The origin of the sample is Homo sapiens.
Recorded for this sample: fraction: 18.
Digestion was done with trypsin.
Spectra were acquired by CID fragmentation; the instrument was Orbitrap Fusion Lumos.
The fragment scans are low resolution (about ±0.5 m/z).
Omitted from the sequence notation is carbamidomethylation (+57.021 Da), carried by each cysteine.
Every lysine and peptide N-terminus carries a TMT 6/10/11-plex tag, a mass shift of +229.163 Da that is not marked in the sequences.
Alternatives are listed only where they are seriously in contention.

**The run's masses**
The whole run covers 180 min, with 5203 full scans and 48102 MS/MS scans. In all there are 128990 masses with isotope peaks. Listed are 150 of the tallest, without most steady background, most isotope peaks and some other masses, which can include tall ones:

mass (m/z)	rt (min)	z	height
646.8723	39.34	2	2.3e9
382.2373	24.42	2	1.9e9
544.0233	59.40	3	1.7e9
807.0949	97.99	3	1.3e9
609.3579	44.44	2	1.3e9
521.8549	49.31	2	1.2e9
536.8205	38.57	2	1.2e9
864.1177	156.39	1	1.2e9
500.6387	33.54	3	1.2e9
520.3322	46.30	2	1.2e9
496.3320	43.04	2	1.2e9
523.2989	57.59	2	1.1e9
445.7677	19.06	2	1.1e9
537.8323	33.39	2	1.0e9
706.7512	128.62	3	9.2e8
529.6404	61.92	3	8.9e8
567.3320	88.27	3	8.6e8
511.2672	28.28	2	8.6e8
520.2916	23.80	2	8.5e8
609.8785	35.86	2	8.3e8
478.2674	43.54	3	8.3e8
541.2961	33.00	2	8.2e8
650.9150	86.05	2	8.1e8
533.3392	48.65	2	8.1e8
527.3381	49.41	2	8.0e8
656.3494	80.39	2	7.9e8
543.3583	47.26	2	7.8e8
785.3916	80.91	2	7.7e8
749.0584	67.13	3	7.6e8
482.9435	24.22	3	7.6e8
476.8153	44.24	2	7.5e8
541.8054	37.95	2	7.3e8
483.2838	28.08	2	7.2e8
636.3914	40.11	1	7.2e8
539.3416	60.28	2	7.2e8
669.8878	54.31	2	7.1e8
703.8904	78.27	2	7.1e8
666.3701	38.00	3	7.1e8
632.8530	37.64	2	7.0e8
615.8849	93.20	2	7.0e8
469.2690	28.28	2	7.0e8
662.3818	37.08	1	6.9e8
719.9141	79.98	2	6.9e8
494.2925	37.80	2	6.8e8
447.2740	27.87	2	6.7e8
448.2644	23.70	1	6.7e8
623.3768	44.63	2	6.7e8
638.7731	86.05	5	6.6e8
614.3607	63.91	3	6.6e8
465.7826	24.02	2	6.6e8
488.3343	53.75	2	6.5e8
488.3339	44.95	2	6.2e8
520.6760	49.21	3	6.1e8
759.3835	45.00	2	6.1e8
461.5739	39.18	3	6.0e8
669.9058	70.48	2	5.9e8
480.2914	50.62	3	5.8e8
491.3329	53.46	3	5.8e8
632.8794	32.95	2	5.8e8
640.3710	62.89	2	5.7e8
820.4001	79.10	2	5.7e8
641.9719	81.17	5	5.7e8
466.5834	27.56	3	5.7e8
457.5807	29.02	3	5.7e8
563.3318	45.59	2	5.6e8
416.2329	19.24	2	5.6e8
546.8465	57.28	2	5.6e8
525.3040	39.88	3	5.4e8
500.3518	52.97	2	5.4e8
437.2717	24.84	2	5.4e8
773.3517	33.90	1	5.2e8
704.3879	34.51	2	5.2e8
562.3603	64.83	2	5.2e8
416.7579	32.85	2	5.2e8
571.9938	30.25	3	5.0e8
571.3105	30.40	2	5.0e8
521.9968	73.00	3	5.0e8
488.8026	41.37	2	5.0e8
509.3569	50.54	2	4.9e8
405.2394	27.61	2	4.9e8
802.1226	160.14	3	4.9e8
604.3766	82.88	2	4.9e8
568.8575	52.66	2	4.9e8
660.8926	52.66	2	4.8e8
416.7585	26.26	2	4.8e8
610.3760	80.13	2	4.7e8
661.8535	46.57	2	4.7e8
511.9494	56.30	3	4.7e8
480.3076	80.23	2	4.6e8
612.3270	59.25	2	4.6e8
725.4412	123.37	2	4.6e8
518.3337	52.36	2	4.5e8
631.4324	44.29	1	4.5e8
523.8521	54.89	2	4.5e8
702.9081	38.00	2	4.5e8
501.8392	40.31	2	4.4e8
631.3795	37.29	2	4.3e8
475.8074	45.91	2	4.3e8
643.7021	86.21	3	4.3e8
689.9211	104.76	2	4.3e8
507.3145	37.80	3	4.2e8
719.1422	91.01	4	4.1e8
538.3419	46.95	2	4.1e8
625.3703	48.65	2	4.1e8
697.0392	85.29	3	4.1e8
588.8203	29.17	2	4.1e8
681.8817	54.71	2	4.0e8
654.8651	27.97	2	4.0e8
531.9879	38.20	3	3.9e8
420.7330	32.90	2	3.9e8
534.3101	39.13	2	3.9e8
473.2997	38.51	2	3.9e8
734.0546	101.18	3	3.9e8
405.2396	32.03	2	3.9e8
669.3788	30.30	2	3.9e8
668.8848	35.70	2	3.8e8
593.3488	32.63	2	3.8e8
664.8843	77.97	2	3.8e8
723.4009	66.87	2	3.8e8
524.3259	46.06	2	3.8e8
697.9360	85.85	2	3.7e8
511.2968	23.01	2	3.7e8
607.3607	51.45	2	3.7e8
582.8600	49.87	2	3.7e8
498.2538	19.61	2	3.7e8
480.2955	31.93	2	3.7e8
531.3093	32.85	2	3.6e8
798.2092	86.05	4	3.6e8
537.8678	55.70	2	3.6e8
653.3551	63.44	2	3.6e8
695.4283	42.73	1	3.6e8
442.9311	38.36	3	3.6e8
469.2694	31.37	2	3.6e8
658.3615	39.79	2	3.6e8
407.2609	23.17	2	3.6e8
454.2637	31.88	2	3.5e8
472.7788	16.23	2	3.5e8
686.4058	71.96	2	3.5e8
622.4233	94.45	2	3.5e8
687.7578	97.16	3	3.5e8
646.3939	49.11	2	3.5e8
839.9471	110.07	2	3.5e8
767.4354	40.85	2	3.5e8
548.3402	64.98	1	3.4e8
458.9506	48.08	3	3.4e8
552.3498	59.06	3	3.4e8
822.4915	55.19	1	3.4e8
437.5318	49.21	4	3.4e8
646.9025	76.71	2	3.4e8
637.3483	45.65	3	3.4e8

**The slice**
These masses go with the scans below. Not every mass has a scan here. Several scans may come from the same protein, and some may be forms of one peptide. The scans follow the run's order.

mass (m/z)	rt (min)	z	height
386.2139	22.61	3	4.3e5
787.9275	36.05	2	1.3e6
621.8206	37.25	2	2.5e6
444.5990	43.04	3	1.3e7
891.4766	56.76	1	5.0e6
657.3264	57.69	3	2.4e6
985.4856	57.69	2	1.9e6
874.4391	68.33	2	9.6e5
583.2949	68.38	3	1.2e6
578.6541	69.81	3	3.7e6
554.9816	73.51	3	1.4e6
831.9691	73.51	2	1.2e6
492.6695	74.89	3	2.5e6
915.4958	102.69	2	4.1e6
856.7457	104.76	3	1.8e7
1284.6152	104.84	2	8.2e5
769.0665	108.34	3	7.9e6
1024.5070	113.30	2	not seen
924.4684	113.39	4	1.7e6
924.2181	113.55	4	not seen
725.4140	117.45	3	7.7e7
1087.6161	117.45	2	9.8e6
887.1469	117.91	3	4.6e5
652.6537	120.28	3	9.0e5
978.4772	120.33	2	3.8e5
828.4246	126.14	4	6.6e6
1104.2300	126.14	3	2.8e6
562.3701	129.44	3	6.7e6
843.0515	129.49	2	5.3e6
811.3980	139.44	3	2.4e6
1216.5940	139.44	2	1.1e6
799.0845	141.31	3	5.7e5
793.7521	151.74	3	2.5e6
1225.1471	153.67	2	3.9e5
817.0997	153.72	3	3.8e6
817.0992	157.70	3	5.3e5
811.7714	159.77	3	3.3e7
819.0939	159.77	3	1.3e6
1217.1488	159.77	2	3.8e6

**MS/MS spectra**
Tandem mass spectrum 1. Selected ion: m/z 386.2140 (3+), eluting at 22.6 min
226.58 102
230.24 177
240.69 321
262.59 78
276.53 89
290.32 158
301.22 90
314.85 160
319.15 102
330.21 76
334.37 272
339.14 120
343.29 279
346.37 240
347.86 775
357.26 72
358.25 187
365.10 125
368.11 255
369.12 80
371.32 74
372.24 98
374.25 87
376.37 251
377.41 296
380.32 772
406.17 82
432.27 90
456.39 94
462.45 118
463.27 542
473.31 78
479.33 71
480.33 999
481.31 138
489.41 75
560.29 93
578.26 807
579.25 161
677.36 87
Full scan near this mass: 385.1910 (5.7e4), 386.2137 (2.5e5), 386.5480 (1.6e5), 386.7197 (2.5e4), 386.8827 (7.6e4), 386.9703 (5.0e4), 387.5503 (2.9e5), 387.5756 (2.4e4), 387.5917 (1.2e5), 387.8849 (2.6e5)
Best match: IHVDGSSGR
Match probability: 99%
Runners-up: none
Peaks accounted for: b2 at 480.33, y6 at 578.26, b4++ at 347.86, prec-H2O+++ at 380.32, y5 or b7++ at 463.27, b2++ at 240.69, b1 at 343.29, b5++ at 376.37, y6 M+1 at 579.25, b2 M+1 at 481.31, y7++ at 339.14, y3 at 319.15, y6-H2O at 560.29, y3-H2O at 301.22, y7 at 677.36, y4 at 406.17, y7-H2O++ at 330.21

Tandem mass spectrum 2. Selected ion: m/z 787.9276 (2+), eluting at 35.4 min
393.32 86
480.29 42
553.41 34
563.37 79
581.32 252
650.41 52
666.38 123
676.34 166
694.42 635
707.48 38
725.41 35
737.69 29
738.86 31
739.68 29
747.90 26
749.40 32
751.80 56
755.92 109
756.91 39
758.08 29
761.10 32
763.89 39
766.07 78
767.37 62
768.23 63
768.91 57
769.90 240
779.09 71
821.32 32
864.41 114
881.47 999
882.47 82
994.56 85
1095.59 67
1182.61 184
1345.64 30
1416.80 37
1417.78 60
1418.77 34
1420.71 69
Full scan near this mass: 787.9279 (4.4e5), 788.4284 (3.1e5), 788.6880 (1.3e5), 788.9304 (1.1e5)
Best match: YSTLPPQQQQR
Match probability: 90%
Runners-up: none
Peaks accounted for: y7 at 881.47, b4 at 694.42, b3 at 581.32, y10 at 1182.61, b4-H2O at 676.34, a4 at 666.38, y7-NH3 at 864.41, b1 at 393.32, y8 at 994.56, y7 M+1 at 882.47, b3-H2O at 563.37, prec-H2O++ at 779.09, y9 at 1095.59, y6-NH3 at 767.37, b2 at 480.29, a3 at 553.41

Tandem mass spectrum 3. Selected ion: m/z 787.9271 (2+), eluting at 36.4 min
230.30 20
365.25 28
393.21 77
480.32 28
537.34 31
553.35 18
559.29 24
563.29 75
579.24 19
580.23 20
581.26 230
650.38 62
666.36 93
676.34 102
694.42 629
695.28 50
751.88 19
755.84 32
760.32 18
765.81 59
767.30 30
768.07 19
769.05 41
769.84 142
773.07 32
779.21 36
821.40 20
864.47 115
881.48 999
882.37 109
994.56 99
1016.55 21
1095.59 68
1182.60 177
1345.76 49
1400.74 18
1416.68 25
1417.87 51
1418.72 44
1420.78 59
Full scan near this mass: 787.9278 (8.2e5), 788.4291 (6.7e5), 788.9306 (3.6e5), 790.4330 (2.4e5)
Same precursor as scan 2. Shared peaks include that scan's b1, b2, b3, b4, y7, y8, y9 and y10.
Best match: YSTLPPQQQQR
Match probability: 99%
Runners-up: none
Peaks accounted for: y7 at 881.48, b4 at 694.42, b3 at 581.26, y10 at 1182.60, y7-NH3 at 864.47, y7 M+1 at 882.37, b4-H2O at 676.34, y8 at 994.56, a4 at 666.36, b1 at 393.21, b3-H2O at 563.29, y9 at 1095.59, b4 M+1 at 695.28, y6-NH3 at 767.30, b2 at 480.32, a1 at 365.25, y4 at 559.29, b7 at 1016.55, b10 at 1400.74, a3 at 553.35

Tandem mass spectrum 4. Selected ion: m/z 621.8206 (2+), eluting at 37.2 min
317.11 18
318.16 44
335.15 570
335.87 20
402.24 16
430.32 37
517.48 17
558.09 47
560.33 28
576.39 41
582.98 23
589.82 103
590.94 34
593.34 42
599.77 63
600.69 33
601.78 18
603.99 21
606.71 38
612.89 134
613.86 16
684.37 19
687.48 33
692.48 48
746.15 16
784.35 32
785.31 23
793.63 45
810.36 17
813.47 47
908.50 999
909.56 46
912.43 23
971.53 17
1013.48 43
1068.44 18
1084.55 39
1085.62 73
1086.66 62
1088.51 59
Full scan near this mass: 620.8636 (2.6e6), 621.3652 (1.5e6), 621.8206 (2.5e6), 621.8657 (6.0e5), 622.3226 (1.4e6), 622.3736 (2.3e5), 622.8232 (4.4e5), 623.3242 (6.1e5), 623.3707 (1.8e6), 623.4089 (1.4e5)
Best match: TVYVTDCR
Match probability: 99%
Runners-up: none
Peaks accounted for: b6 at 908.50, y2 at 335.15, prec-H2O++ at 612.89, b4 at 692.48, y6 at 813.47, b6 M+1 at 909.56, b5 at 793.63, y2-NH3 at 318.16, b3 at 593.34, b3-NH3 at 576.39, b2 at 430.32, y7 at 912.43

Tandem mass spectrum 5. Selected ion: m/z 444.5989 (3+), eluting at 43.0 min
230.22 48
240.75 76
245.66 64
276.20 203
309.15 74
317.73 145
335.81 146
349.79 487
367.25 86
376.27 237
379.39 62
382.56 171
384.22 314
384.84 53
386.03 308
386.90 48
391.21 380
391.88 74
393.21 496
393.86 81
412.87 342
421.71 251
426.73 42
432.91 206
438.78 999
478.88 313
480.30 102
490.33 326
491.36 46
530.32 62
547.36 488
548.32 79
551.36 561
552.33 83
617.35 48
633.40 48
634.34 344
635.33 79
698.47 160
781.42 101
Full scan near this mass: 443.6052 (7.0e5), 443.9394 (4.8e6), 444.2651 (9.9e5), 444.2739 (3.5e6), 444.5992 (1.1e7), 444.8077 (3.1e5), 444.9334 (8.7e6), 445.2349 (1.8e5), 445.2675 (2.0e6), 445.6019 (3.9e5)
Best match: HIAFSGNK
Match probability: 99%
Runners-up: none
Peaks accounted for: prec-H2O+++ at 438.78, b3 at 551.36, b5++ at 393.21, y3 at 547.36, b4++ at 349.79, y5++ at 391.21, y4 at 634.34, b6-H2O++ at 412.87, y2 at 490.33, b5-H2O++ at 384.22, b7++ at 478.88, b6++ at 421.71, y1 at 376.27, b3++ at 276.20, b4 at 698.47, y4++ at 317.73, b2 at 480.30, y5 at 781.42, b1 at 367.25, b3 M+1 at 552.33, y4 M+1 at 635.33, y3 M+1 at 548.32, b2++ at 240.75, y2++ at 245.66, y3-NH3 at 530.32, y4-NH3 at 617.35, y2 M+1 at 491.36, y6++ at 426.73

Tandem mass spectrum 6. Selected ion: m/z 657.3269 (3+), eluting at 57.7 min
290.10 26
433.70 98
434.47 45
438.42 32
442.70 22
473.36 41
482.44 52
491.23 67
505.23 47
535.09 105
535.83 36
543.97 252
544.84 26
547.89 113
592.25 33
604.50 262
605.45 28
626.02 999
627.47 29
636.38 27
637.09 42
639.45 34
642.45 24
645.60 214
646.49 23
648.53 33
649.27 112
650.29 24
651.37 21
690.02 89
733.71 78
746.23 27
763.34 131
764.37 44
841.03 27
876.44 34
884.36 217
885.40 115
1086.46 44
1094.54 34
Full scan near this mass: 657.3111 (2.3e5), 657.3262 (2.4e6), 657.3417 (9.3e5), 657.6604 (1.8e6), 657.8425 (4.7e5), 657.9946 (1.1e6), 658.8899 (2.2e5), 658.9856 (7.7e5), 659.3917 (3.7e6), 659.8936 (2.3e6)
Best match: YSSDTTPLLNGSSQDR
Match probability: 99%
Runners-up: none
Peaks accounted for: b9++ at 604.50, y10++ at 543.97, b6 at 884.36, y7 at 763.34, b6 M+1 at 885.40, b8++ at 547.89, y6 at 649.27, y10-H2O++ or y10-NH3++ at 535.09, b11++ at 690.02, y4 at 505.23, y10 at 1086.46, y7 M+1 at 764.37, y8 at 876.44, b8 at 1094.54, y5 at 592.25, b14++ at 841.03, y2 at 290.10, y6 M+1 at 650.29

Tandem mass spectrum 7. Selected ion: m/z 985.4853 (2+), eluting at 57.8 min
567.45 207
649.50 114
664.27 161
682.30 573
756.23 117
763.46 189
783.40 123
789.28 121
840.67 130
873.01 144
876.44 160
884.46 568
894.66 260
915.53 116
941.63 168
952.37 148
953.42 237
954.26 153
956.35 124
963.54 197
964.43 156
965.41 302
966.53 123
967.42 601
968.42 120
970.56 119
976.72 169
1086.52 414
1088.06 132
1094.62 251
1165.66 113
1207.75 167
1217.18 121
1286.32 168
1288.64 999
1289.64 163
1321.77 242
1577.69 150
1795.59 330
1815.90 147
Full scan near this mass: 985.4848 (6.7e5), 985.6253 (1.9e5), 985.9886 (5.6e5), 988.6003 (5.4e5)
Same neutral mass as scan 6, in a different charge state and at about the same time. Recurring here: that scan's b6, b8, y6, y7, y8 and y10.
Best match: YSSDTTPLLNGSSQDR
Match probability: 99%
Runners-up: none
Peaks accounted for: y12 at 1288.64, b4 at 682.30, b6 at 884.46, y10 at 1086.52, b15 at 1795.59, b8 at 1094.62, b10 at 1321.77, a7 at 953.42, b3 at 567.45, b7-H2O at 963.54, y7 at 763.46, prec-H2O++ at 976.72, b9 at 1207.75, y12 M+1 at 1289.64, b4-H2O at 664.27, y8 at 876.44, y15 at 1577.69, b5 at 783.40, y15++ at 789.28, y6 at 649.50

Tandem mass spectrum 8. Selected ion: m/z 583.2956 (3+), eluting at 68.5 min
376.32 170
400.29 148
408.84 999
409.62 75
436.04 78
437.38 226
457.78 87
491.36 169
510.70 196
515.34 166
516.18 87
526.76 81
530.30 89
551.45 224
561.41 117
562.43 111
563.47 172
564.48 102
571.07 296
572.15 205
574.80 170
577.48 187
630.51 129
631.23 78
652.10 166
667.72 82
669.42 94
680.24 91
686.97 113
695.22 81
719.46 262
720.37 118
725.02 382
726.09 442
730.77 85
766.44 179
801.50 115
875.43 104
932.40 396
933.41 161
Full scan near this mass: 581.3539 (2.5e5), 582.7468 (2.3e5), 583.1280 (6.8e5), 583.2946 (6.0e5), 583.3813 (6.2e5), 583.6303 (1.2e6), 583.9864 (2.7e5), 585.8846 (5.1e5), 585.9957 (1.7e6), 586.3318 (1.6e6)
Best match: WQDDTGPPMDK
Match probability: 98%
Runners-up: none
Peaks accounted for: y5++ at 408.84, b6 at 932.40, y4 at 719.46, y6++ at 437.38, prec-H2O+++ at 577.48, y1 at 376.32, y2 at 491.36, b7++ at 515.34, b6 M+1 at 933.41, y4 M+1 at 720.37, b10++ at 686.97, b5 at 875.43, a3 at 631.23

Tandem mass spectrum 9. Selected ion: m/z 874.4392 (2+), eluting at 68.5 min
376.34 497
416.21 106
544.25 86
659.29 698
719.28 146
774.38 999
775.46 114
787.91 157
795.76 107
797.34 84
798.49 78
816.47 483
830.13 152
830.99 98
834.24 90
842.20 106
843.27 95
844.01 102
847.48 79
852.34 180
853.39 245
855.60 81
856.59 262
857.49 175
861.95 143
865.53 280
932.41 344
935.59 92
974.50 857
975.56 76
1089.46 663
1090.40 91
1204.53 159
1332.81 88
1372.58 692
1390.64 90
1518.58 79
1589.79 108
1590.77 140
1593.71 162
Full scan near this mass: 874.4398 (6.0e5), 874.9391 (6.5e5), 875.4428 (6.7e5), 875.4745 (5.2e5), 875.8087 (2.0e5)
The same neutral mass as scan 8, at another charge and at about the same time. Shared peaks include that scan's b6, y1 and y4.
Best match: WQDDTGPPMDK
Match probability: 99%
Runners-up: none
Peaks accounted for: b4 at 774.38, y7 at 974.50, b3 at 659.29, b10 at 1372.58, y8 at 1089.46, y1 at 376.34, y5 at 816.47, b6 at 932.41, prec-H2O++ at 865.53, y9 at 1204.53, y4 at 719.28, b4 M+1 at 775.46, b1 at 416.21, y8 M+1 at 1090.40, b2 at 544.25, a5 at 847.48, y7 M+1 at 975.56

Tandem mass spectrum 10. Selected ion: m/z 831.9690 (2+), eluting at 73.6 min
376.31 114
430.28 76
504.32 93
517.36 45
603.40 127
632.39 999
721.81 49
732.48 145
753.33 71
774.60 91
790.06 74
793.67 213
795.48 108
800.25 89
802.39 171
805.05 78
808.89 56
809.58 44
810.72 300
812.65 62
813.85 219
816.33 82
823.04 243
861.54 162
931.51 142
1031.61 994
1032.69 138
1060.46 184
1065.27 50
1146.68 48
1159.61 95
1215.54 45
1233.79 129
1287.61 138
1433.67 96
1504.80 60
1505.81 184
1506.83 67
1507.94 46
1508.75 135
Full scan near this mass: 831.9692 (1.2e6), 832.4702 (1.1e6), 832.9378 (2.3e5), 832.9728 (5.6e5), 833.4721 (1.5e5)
Best match: SLSDGLEEVQK
Match probability: 99%
Runners-up: none
Peaks accounted for: b4 at 632.39, y7 at 1031.61, prec-H2O++ at 823.04, b8 at 1060.46, b6 at 802.39, y5 at 861.54, y4 at 732.48, b7 at 931.51, y7 M+1 at 1032.69, b10 at 1287.61, y9 at 1233.79, y3 at 603.40, y1 at 376.31, b9 at 1159.61, y2 at 504.32, b2 at 430.28, y8 at 1146.68, b3 at 517.36, y9-H2O at 1215.54

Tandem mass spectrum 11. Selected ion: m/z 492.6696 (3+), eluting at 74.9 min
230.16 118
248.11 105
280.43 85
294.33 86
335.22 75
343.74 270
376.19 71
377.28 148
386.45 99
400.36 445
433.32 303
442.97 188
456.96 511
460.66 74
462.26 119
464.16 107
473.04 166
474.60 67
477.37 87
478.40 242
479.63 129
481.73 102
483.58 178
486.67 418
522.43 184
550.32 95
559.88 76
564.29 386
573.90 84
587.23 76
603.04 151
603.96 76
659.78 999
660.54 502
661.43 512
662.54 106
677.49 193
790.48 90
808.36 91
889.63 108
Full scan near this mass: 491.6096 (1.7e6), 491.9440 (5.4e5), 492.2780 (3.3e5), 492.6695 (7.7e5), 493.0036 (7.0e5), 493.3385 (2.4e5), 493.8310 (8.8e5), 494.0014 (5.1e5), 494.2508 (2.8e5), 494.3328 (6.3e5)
Best match: KVLLMGK
Match probability: 99%
Runners-up: none
Peaks accounted for: b4++ at 456.96, b3++ at 400.36, prec-H2O+++ at 486.67, y3 at 564.29, y2 at 433.32, b2++ at 343.74, y4 at 677.49, b5++ at 522.43, y6 at 889.63, y5 at 790.48, b1++ at 294.33, b1 at 587.23, y1 at 376.19

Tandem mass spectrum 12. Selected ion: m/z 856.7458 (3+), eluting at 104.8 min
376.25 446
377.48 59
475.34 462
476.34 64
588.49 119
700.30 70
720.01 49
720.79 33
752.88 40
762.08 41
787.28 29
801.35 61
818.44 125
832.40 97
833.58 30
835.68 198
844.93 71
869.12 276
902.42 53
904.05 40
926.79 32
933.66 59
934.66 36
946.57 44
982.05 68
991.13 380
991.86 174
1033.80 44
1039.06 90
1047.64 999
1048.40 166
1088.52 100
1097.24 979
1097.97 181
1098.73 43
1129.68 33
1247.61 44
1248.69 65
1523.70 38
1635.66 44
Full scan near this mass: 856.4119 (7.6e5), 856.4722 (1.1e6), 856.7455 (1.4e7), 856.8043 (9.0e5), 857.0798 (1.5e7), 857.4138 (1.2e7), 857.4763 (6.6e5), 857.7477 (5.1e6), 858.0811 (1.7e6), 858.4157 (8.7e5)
Best match: CFYTTDTECDLTDEIVK
Match probability: 99%
Runners-up: none
Peaks accounted for: b15++ at 1047.64, b16++ at 1097.24, y2 at 475.34, y1 at 376.25, b14++ at 991.13, b12++ at 869.12, b11++ at 818.44, y3 at 588.49, y5 at 832.40, b3 at 700.30, b14-H2O++ at 982.05, y2 M+1 at 476.34, b4 at 801.35, y6 at 933.66, b5 at 902.42, b8 at 1247.61, b11 at 1635.66, b10++ at 762.08, b10-H2O++ at 752.88, y6 M+1 at 934.66, y5 M+1 at 833.58

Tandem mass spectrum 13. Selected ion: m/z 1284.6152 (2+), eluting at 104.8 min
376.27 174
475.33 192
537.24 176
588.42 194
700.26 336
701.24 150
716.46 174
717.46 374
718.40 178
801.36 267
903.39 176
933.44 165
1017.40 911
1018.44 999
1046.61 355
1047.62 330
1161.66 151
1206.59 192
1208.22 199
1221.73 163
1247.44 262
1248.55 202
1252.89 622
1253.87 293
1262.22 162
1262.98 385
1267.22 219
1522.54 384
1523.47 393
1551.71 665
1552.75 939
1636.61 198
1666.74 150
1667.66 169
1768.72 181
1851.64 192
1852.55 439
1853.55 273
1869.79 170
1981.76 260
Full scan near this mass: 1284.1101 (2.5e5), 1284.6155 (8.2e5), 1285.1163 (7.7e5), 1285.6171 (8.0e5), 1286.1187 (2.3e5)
Same neutral mass as scan 12, in a different charge state and at about the same time. The peaks in common include that scan's b3, b4, b8, y1, y2, y3 and y6.
Best match: CFYTTDTECDLTDEIVK
Match probability: 99%
Runners-up: none
Peaks accounted for: b6 at 1017.40, y11 at 1551.71, b10 M+1 at 1523.47, b10 at 1522.54, y4 at 717.46, y7 at 1046.61, b3 at 700.26, b4 at 801.36, b8 at 1247.44, b8 M+1 at 1248.55, y3 at 588.42, y2 at 475.33, b13 at 1851.64, y4 M+1 at 718.40, b2 at 537.24, y1 at 376.27, y12 M+1 at 1667.66, y6 at 933.44, y8 at 1161.66, b3 M+1 at 701.24, y12 at 1666.74

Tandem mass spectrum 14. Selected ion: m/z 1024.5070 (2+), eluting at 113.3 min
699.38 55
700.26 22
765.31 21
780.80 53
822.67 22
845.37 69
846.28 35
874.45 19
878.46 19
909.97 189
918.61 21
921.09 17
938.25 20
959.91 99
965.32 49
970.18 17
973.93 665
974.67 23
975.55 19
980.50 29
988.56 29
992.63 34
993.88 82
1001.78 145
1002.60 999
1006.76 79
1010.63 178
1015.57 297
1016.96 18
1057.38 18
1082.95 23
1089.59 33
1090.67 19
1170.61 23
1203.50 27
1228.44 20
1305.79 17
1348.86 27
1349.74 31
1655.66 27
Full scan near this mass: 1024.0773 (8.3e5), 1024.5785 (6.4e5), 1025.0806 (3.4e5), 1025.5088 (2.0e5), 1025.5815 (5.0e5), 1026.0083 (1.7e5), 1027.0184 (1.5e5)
Best match: YWGEIISQQYNFDR
Match probability: 90%
Runners-up: none
Peaks accounted for: prec-H2O++ at 1015.57, y13 at 1655.66, y9 at 1170.61, b4 at 765.31, b5 at 878.46

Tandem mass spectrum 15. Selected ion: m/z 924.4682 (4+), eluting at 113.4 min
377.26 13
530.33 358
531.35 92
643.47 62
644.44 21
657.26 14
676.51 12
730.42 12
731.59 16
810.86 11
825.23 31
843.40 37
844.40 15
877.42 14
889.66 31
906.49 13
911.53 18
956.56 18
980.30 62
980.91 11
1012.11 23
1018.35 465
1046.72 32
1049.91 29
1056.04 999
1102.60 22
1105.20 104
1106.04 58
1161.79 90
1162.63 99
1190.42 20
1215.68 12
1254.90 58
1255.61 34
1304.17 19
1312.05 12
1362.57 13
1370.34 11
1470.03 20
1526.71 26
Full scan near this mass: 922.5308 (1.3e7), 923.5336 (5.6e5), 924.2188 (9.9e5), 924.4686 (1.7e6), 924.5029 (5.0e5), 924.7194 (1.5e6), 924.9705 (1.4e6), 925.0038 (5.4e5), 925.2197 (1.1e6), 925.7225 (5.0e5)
Best match: NTLNEDDMEKEACTVLGEGGDSGGLIPGK picked at isotope +1
Match probability: 45%
Runners-up: NTLN[Deamidated]EDDMEKEACTVLGEGGDSGGLIPGK - 25%; N[Deamidated]TLNEDDMEKEACTVLGEGGDSGGLIPGK - 20%
Either deamidation, or the instrument picked a heavier isotope.
Peaks accounted for (top candidate): y3 at 530.33, b15++ at 1105.20, b8 at 1162.63, y3 M+1 at 531.35, b16++ at 1161.79, y4 at 643.47, b18++ at 1254.90, y16++ at 843.40, b14-H2O++ at 1046.72, b11++ at 889.66, b10++ at 825.23, b25++ at 1526.71, b17++ at 1190.42

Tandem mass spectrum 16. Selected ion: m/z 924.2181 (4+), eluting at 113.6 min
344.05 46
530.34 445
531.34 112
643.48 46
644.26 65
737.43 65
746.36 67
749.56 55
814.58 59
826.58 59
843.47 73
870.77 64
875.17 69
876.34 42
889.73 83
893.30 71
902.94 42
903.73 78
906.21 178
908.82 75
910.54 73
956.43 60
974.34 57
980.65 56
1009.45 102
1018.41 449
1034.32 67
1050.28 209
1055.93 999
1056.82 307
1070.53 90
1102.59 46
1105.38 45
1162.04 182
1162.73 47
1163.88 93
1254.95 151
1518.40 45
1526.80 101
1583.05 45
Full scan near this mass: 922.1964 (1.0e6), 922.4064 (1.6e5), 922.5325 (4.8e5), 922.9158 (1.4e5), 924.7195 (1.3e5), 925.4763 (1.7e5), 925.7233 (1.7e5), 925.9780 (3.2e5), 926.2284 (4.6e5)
Best match: NTLNEDDMEKEACTVLGEGGDSGGLIPGK
Match probability: 90%
Runners-up: none
Peaks accounted for: b14++ at 1055.93, y3 at 530.34, b16++ at 1162.04, b18++ at 1254.95, y3 M+1 at 531.34, b11++ at 889.73, y16++ at 843.47, y7 at 870.77, b8 at 1162.73, b1 at 344.05, y4 at 643.48, b26++ at 1583.05, b15++ at 1105.38

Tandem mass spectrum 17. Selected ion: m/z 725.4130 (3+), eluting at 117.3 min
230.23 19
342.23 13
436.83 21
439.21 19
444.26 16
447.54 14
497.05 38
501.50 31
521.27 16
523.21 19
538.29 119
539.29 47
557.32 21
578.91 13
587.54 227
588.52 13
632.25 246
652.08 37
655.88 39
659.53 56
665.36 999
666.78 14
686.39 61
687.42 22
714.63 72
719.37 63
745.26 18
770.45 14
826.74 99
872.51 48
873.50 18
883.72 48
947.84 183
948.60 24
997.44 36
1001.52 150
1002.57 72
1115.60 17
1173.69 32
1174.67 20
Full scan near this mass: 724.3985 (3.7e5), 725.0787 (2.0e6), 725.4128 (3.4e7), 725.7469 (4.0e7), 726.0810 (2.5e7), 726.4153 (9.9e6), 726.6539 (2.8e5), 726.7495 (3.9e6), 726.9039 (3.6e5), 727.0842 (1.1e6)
Best match: TILEWEPKPVNQVY
Match probability: 99%
Runners-up: none
Peaks accounted for: b13+++ at 665.36, y8++ at 587.54, b12++ at 947.84, b6 at 1001.52, b10++ at 826.74, b6 M+1 at 1002.57, y6 at 719.37, b4 at 686.39, b5 at 872.51, b11++ at 883.72, y9++ at 652.08, y8 at 1173.69, b4 M+1 at 687.42, b3 at 557.32, b5++ at 436.83, y8 M+1 at 1174.67, y4 at 523.21, b5 M+1 at 873.50, b2 at 444.26

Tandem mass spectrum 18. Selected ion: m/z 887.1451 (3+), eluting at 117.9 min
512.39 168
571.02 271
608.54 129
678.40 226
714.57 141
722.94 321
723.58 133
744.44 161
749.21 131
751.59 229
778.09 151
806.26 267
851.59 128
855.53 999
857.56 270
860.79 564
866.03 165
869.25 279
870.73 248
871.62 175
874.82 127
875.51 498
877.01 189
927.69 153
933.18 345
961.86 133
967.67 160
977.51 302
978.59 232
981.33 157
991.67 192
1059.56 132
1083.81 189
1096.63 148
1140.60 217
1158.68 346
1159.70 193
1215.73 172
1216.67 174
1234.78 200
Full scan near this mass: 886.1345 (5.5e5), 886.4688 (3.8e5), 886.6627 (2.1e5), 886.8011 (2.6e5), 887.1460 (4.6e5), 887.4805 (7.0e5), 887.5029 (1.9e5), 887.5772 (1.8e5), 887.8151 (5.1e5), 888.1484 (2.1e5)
Best match: CLGAIITTVGPELQGNGATTSTIR
Match probability: 90%
Runners-up: none
Peaks accounted for: b9 at 1158.68, y14++ at 722.94, y10 at 977.51, b6 at 857.56, b15++ at 870.73, y10 M+1 at 978.59, y15++ at 751.59, y6 at 678.40, b9-H2O at 1140.60, b9 M+1 at 1159.70, b18++ at 991.67, b20-H2O++ at 1083.81, b10 at 1215.73, b5 at 744.44, b16++ at 927.69, b13++ at 778.09, b8 at 1059.56, y17++ at 851.59

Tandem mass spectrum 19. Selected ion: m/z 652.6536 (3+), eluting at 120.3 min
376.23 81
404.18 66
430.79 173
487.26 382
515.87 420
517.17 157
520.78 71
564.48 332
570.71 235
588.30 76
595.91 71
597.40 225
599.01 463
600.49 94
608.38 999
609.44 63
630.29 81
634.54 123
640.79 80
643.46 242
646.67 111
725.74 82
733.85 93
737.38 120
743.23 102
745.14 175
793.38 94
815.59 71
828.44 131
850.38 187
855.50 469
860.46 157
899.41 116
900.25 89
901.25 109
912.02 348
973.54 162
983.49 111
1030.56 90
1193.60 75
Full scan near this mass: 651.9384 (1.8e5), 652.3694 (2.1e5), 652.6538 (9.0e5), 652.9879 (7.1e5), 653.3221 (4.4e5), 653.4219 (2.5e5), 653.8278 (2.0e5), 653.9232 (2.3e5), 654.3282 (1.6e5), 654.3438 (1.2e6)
Best match: ESTLEAIGYICQDID
Match probability: 90%
Runners-up: none
Peaks accounted for: b13++ at 855.50, b8++ at 515.87, b7++ at 487.26, b14++ at 912.02, b9++ at 597.40, b7 at 973.54, b6 at 860.46, prec-H2O+++ at 646.67, y8 at 983.49, b11++ at 733.85, b8 at 1030.56, b9-H2O++ at 588.30, b9 at 1193.60

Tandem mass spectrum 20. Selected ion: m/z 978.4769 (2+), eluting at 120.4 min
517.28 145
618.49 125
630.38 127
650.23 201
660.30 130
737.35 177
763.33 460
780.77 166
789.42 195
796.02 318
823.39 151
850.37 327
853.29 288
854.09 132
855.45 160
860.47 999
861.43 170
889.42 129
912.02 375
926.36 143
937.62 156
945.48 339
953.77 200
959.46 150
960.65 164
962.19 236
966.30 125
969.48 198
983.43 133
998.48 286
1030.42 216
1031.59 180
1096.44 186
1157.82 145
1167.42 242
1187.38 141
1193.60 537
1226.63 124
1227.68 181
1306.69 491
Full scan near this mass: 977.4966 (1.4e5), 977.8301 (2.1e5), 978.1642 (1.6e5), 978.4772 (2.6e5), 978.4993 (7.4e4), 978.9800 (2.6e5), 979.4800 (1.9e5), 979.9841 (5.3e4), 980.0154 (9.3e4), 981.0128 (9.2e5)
Same neutral mass as scan 19, in a different charge state and at about the same time. Recurring here: scan 19's b6, b8, b9 and y8.
Best match: ESTLEAIGYICQDID
Match probability: 99%
Runners-up: none
Peaks accounted for: b6 at 860.47, b9 at 1193.60, b10 at 1306.69, y6 at 763.33, y10 at 1167.42, b8 at 1030.42, y5 at 650.23, prec-H2O++ at 969.48, b5 at 789.42, y9 at 1096.44, b8 M+1 at 1031.59, b6 M+1 at 861.43, y7 at 926.36, y8 at 983.43, b4 at 660.30

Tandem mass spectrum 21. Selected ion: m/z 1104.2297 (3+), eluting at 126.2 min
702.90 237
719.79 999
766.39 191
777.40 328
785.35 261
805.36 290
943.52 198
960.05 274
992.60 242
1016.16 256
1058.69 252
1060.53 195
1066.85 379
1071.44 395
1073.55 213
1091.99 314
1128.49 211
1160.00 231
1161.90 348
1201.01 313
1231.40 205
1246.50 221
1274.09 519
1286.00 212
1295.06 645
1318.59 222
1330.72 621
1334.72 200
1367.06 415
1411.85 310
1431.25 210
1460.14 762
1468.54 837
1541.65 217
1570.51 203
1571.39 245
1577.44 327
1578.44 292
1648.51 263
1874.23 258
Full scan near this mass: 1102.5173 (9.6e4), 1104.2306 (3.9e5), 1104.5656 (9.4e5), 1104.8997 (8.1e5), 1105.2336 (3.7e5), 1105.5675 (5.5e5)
Best match: YWGEIISQQYNFDRDNTEVAYLK
Match probability: 90%
Runners-up: none
Peaks accounted for: y10++ at 719.79, b22++ at 1468.54, y22++ at 1460.14, b19++ at 1295.06, y19++ at 1274.09, y21++ at 1367.06, y11++ at 777.40, b21++ at 1411.85, y5-NH3 at 805.36, b19-H2O++ or b19-NH3++ at 1286.00, b9 at 1334.72, b7-H2O at 1060.53

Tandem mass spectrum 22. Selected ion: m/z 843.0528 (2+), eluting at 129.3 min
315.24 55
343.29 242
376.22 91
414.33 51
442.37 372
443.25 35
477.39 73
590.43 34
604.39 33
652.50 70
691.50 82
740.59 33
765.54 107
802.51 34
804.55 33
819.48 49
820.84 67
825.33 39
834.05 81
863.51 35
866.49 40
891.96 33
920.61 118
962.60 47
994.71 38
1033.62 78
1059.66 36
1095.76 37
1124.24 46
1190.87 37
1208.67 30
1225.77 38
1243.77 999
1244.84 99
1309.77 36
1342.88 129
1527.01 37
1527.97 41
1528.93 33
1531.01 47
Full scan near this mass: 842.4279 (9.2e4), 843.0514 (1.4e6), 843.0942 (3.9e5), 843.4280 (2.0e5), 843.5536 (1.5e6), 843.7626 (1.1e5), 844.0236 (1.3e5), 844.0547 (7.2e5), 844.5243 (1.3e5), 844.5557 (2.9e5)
Best match: LVPILTQTLTK
Match probability: 99%
Runners-up: none
Peaks accounted for: y9 at 1243.77, b2 at 442.37, b1 at 343.29, y10 at 1342.88, y6 at 920.61, b5 at 765.54, y9 M+1 at 1244.84, y1 at 376.22, y4 at 691.50, prec-H2O++ at 834.05, y7 at 1033.62, y2 at 477.39, b4 at 652.50, a1 at 315.24, a2 at 414.33, y5 at 819.48, b6 at 866.49, y9-H2O at 1225.77, b7 at 994.71, b9-H2O at 1190.87, b8 at 1095.76, b10 at 1309.77, b2 M+1 at 443.25, y5-NH3 at 802.51, y3 at 590.43, b9 at 1208.67

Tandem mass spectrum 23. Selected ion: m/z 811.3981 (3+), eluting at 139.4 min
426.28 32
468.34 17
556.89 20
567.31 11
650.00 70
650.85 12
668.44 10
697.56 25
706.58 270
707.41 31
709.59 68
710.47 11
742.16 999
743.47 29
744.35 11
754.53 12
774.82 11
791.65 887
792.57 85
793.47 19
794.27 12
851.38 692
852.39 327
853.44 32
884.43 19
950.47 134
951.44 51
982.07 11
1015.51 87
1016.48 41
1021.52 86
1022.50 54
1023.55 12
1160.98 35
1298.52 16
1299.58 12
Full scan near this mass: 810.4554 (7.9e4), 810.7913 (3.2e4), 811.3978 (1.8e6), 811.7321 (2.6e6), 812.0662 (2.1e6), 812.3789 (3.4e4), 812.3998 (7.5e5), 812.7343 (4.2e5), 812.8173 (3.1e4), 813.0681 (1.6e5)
Best match: QYFSEMPWLAVPYTDEAR
Match probability: 90%
Runners-up: none
Peaks accounted for: b10++ at 742.16, b11++ at 791.65, y7 at 851.38, y7 M+1 at 852.39, b9++ at 706.58, y8 at 950.47, b6 at 1015.51, y9 at 1021.52, b8++ at 650.00, y12++ at 709.59, y9 M+1 at 1022.50, y8 M+1 at 951.44, b6 M+1 at 1016.48, y7++ at 426.28, b9-H2O++ at 697.56, b5 at 884.43

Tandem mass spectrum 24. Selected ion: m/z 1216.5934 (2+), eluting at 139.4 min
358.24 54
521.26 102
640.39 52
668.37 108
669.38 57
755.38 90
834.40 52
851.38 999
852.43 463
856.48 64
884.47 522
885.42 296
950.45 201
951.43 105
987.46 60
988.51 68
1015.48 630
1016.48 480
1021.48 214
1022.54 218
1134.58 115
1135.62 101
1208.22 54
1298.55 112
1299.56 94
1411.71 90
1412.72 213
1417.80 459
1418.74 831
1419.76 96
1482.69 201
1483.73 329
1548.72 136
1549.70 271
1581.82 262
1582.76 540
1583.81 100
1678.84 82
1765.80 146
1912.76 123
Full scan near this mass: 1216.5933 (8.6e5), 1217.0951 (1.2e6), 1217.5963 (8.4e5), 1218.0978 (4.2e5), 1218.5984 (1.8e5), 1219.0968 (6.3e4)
Same neutral mass as scan 23, at another charge and at about the same time. Shared peaks include that scan's b5, b6, y7, y8 and y9.
Best match: QYFSEMPWLAVPYTDEAR
Match probability: 99%
Runners-up: none
Peaks accounted for: y7 at 851.38, b6 at 1015.48, b5 at 884.47, b6 M+1 at 1016.48, y7 M+1 at 852.43, y12 at 1417.80, b5 M+1 at 885.42, b11 at 1581.82, y9 at 1021.48, y8 at 950.45, b10 at 1482.69, y13 at 1548.72, y10 at 1134.58, b8 at 1298.55, b3 at 668.37, y8 M+1 at 951.43, b2 at 521.26, y10 M+1 at 1135.62, b8 M+1 at 1299.56, b4 at 755.38, b9 at 1411.71, b12 at 1678.84, a5 at 856.48, a6 at 987.46, b3 M+1 at 669.38, b1 at 358.24, a3 at 640.39, y7-NH3 at 834.40

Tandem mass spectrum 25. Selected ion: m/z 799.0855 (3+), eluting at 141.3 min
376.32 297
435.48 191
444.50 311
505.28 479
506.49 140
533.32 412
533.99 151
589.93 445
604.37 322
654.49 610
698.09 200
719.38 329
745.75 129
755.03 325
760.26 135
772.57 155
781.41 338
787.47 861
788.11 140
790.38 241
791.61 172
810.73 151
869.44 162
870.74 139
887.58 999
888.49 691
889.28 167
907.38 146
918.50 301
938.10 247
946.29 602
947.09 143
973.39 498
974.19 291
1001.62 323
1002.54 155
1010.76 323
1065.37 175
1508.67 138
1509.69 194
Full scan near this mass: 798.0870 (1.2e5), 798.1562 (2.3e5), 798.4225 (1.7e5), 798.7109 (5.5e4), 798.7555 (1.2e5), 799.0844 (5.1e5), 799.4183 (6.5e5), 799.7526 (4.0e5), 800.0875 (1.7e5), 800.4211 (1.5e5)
Best match: N[Deamidated]GM[Oxidation]AVAQFLESNPWVEK
Match probability: 90%
Runners-up: none
Peaks accounted for: y5 at 887.58, b10++ at 654.49, b15++ at 946.29, y2 at 505.28, b9++ at 589.93, b8++ at 533.32, b5 at 719.38, b12++ at 755.03, b16++ at 1010.76, y6 at 1001.62, y3 at 604.37, y5++ at 444.50, b7 at 918.50, y1 at 376.32, b6 or y4 at 790.38, b11++ at 698.09, y5-H2O at 869.44, y6 M+1 at 1002.54, b12 at 1508.67

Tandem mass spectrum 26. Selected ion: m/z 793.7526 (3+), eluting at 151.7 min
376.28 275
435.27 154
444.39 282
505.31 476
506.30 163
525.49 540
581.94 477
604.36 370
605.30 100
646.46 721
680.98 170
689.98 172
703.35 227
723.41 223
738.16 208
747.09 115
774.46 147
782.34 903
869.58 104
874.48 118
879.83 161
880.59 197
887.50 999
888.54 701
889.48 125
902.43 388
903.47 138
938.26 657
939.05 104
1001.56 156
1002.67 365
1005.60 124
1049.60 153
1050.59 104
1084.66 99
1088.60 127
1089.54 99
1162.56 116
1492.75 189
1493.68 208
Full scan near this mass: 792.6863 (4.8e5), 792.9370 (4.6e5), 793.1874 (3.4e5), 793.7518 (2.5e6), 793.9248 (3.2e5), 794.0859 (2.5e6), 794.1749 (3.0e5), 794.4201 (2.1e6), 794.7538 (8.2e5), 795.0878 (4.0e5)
Compared with scan 25, this peptide measures about 16.00 Da lighter. The peaks in common include scan 25's y1, y2, y3, y5, y5++ and y6. Moved by the same mass, divided by the ion's charge: that scan's b5 to 703.35, b7 to 902.43, b8++ to 525.49, b9++ to 581.94, b10++ to 646.46.
Best match: N[Deamidated]GMAVAQFLESNPWVEK
Match probability: 90%
Runners-up: none
Peaks accounted for: y5 at 887.50, b10++ at 646.46, y5 M+1 at 888.54, b15++ at 938.26, b8++ at 525.49, b9++ at 581.94, y2 at 505.31, b7 at 902.43, y3 at 604.36, b16++ at 1002.67, y5++ at 444.39, y1 at 376.28, b5 at 703.35, b12 M+1 at 1493.68, b12 at 1492.75, b11++ at 689.98, b11-H2O++ at 680.98, y2 M+1 at 506.30, y6 at 1001.56, b8 at 1049.60, b6 at 774.46, b7 M+1 at 903.47, y7 at 1088.60, a7 at 874.48, b9 at 1162.56, b12++ at 747.09, b8 M+1 at 1050.59, y5-H2O at 869.58, y3 M+1 at 605.30, y7 M+1 at 1089.54

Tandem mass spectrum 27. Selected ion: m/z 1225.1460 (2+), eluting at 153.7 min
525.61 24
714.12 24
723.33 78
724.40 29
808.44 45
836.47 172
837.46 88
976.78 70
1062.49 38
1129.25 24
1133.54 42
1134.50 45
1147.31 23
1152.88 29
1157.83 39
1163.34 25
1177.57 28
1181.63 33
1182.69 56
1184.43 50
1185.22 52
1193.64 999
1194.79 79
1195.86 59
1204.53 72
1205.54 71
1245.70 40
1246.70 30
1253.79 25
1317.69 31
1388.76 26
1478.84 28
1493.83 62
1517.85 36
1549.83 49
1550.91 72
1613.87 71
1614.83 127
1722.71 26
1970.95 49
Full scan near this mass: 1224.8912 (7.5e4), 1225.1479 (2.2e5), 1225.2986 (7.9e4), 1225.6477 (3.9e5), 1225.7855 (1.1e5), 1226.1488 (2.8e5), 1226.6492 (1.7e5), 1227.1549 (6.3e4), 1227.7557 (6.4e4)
Best match: DYTNLPEAAPLLTILDM[Oxidation]SAR
Match probability: 90%
Runners-up: none
Peaks accounted for: b5 at 836.47, b5 M+1 at 837.46, b4 at 723.33, b9 at 1204.53, y15 at 1613.87, a5 at 808.44, b8 at 1133.54, y11 at 1245.70, b7 at 1062.49, y11 M+1 at 1246.70, b4 M+1 at 724.40

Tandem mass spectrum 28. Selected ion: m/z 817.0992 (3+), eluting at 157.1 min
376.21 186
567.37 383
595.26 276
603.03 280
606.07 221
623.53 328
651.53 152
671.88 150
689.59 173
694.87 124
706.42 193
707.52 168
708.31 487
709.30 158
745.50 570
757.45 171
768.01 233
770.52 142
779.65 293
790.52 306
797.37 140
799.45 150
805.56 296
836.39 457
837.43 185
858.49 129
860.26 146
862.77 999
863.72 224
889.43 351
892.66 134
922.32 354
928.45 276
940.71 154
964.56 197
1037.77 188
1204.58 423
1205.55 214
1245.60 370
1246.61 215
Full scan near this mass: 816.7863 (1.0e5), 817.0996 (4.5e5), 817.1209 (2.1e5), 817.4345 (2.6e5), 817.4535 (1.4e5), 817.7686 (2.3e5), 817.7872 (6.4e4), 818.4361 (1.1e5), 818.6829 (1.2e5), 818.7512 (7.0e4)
The same neutral mass as scan 27, at another charge, but 3 min later. Shared peaks include that scan's b5, b9 and y11.
Best match: DYTNLPEAAPLLTILDM[Oxidation]SAR
Match probability: 90%
Runners-up: none
Peaks accounted for: b14-H2O++ at 862.77, y6 at 708.31, b5 at 836.39, b9 at 1204.58, b8++ at 567.37, y11 at 1245.60, y8 at 922.32, y11++ at 623.53, b15++ at 928.45, y5 at 595.26, y11 M+1 at 1246.61, b9 M+1 at 1205.55, b5 M+1 at 837.43, y6 M+1 at 709.30, b10++ at 651.53, y13++ at 694.87

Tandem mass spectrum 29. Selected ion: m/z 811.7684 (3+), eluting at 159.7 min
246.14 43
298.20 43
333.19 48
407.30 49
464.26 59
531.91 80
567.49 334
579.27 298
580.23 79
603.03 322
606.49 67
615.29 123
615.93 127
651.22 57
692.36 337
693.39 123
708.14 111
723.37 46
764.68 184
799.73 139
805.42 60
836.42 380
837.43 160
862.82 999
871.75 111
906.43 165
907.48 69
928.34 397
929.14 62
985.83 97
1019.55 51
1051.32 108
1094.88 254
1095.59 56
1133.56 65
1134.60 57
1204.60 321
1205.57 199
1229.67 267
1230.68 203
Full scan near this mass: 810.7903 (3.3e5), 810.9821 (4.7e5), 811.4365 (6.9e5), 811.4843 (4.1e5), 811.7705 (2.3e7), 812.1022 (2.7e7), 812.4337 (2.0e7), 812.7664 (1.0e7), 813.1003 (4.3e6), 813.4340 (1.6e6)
Against scan 28, this peptide measures about 15.99 Da lighter. Shared peaks include that scan's b5, b9 and b15++. Moved by the same mass, divided by the ion's charge: scan 28's y5 to 579.27, y6 to 692.36, y8 to 906.43, y11 to 1229.67, y11++ to 615.29.
Best match: DYTNLPEAAPLLTILDMSAR
Match probability: 99%
Runners-up: none
Peaks accounted for: b14-H2O++ at 862.82, b15++ at 928.34, b5 at 836.42, y6 at 692.36, b9++ at 603.03, b9 at 1204.60, y5 at 579.27, y11 at 1229.67, b18++ at 1094.88, y11 M+1 at 1230.68, b9 M+1 at 1205.57, b12++ at 764.68, y8 at 906.43, b5 M+1 at 837.43, y15++ at 799.73, y11++ at 615.29, y6 M+1 at 693.39, b14++ at 871.75, b11++ at 708.14, b17++ at 1051.32, b16++ at 985.83, b7++ at 531.91, y5 M+1 at 580.23, y8 M+1 at 907.48, y11-H2O++ at 606.49, b8 at 1133.56, y7 at 805.42, y4 at 464.26, b8 M+1 at 1134.60, y9 at 1019.55, y3 at 333.19, b4 at 723.37, y2 at 246.14

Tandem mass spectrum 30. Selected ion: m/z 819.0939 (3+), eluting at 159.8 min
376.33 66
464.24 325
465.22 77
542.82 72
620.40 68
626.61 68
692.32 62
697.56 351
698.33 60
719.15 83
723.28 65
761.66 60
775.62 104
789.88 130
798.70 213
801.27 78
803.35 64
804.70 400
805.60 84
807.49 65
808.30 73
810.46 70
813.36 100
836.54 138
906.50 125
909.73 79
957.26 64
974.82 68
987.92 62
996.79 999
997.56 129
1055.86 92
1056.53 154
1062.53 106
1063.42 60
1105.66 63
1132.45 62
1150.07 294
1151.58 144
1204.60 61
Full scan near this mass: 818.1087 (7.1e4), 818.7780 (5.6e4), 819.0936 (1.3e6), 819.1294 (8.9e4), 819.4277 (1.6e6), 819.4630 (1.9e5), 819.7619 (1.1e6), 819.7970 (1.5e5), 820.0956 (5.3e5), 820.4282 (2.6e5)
Best match: unknown

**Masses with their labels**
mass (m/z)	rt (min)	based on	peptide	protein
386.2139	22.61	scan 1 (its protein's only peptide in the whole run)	IHVDGSSGR	TTC31 (rests on one peptide)
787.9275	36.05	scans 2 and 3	YSTLPPQQQQR	DHX15
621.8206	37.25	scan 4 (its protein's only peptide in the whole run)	TVYVTDCR	ZNF618 (rests on one peptide)
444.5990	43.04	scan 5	HIAFSGNK	MRPL13
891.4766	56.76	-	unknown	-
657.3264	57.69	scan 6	YSSDTTPLLNGSSQDR	GOSR1
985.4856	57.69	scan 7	YSSDTTPLLNGSSQDR	GOSR1
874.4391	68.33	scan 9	WQDDTGPPMDK	RHBDF2
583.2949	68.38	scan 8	WQDDTGPPMDK	RHBDF2
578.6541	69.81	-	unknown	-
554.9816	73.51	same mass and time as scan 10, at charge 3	SLSDGLEEVQK	MTX2
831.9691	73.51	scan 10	SLSDGLEEVQK	MTX2
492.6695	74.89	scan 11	KVLLMGK	RRAGA (or a close relative)
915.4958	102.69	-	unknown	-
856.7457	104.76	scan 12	CFYTTDTECDLTDEIVK	F3
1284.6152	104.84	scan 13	CFYTTDTECDLTDEIVK	F3
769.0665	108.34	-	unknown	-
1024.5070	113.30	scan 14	YWGEIISQQYNFDR	IDE
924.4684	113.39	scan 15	NTLNEDDMEKEACTVLGEGGDSGGLIPGK picked at isotope +1 (uncertain)	HEATR5B
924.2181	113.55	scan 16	NTLNEDDMEKEACTVLGEGGDSGGLIPGK	HEATR5B
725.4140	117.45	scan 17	TILEWEPKPVNQVY	F3
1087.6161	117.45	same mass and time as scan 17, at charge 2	TILEWEPKPVNQVY	F3
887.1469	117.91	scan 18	CLGAIITTVGPELQGNGATTSTIR	HEATR5B
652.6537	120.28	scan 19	ESTLEAIGYICQDID	KPNB1
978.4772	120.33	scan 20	ESTLEAIGYICQDID	KPNB1
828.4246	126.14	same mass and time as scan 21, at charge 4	YWGEIISQQYNFDRDNTEVAYLK	IDE
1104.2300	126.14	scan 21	YWGEIISQQYNFDRDNTEVAYLK	IDE
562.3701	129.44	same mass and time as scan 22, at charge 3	LVPILTQTLTK	KPNB1
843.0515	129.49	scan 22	LVPILTQTLTK	KPNB1
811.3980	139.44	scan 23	QYFSEMPWLAVPYTDEAR	NXN
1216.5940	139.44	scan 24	QYFSEMPWLAVPYTDEAR	NXN
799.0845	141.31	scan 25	N[Deamidated]GM[Oxidation]AVAQFLESNPWVEK	CTH
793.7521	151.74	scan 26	N[Deamidated]GMAVAQFLESNPWVEK	CTH
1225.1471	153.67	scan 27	DYTNLPEAAPLLTILDM[Oxidation]SAR	NXN
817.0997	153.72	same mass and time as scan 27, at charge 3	DYTNLPEAAPLLTILDM[Oxidation]SAR	NXN
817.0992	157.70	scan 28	DYTNLPEAAPLLTILDM[Oxidation]SAR	NXN
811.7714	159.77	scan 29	DYTNLPEAAPLLTILDMSAR	NXN
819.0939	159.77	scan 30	unknown	-
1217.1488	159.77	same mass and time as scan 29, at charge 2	DYTNLPEAAPLLTILDMSAR	NXN

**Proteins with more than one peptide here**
- Scans 12, 13 and 17: 2 peptides of Tissue factor (F3, P13726). These scans cover residues 53-66 and 81-97 of its 295 residues.
- Scans 14 and 21: 2 peptides of Insulin-degrading enzyme (IDE, P14735). These scans cover residues 907-929 of its 1019 residues.
- Scans 15, 16 and 18: 2 peptides of HEAT repeat-containing protein 5B (HEATR5B, Q9P2D3). These scans cover residues 1002-1025 and 1681-1709 of its 2071 residues.
- Scans 19, 20 and 22: 2 peptides of Importin subunit beta-1 (KPNB1, Q14974). These scans cover residues 148-162 and 322-332 of its 876 residues.
- Scans 23, 24, 27, 28 and 29: 2 peptides of Nucleoredoxin (NXN, Q6DKJ4). These scans cover residues 245-262 and 384-403 of its 435 residues.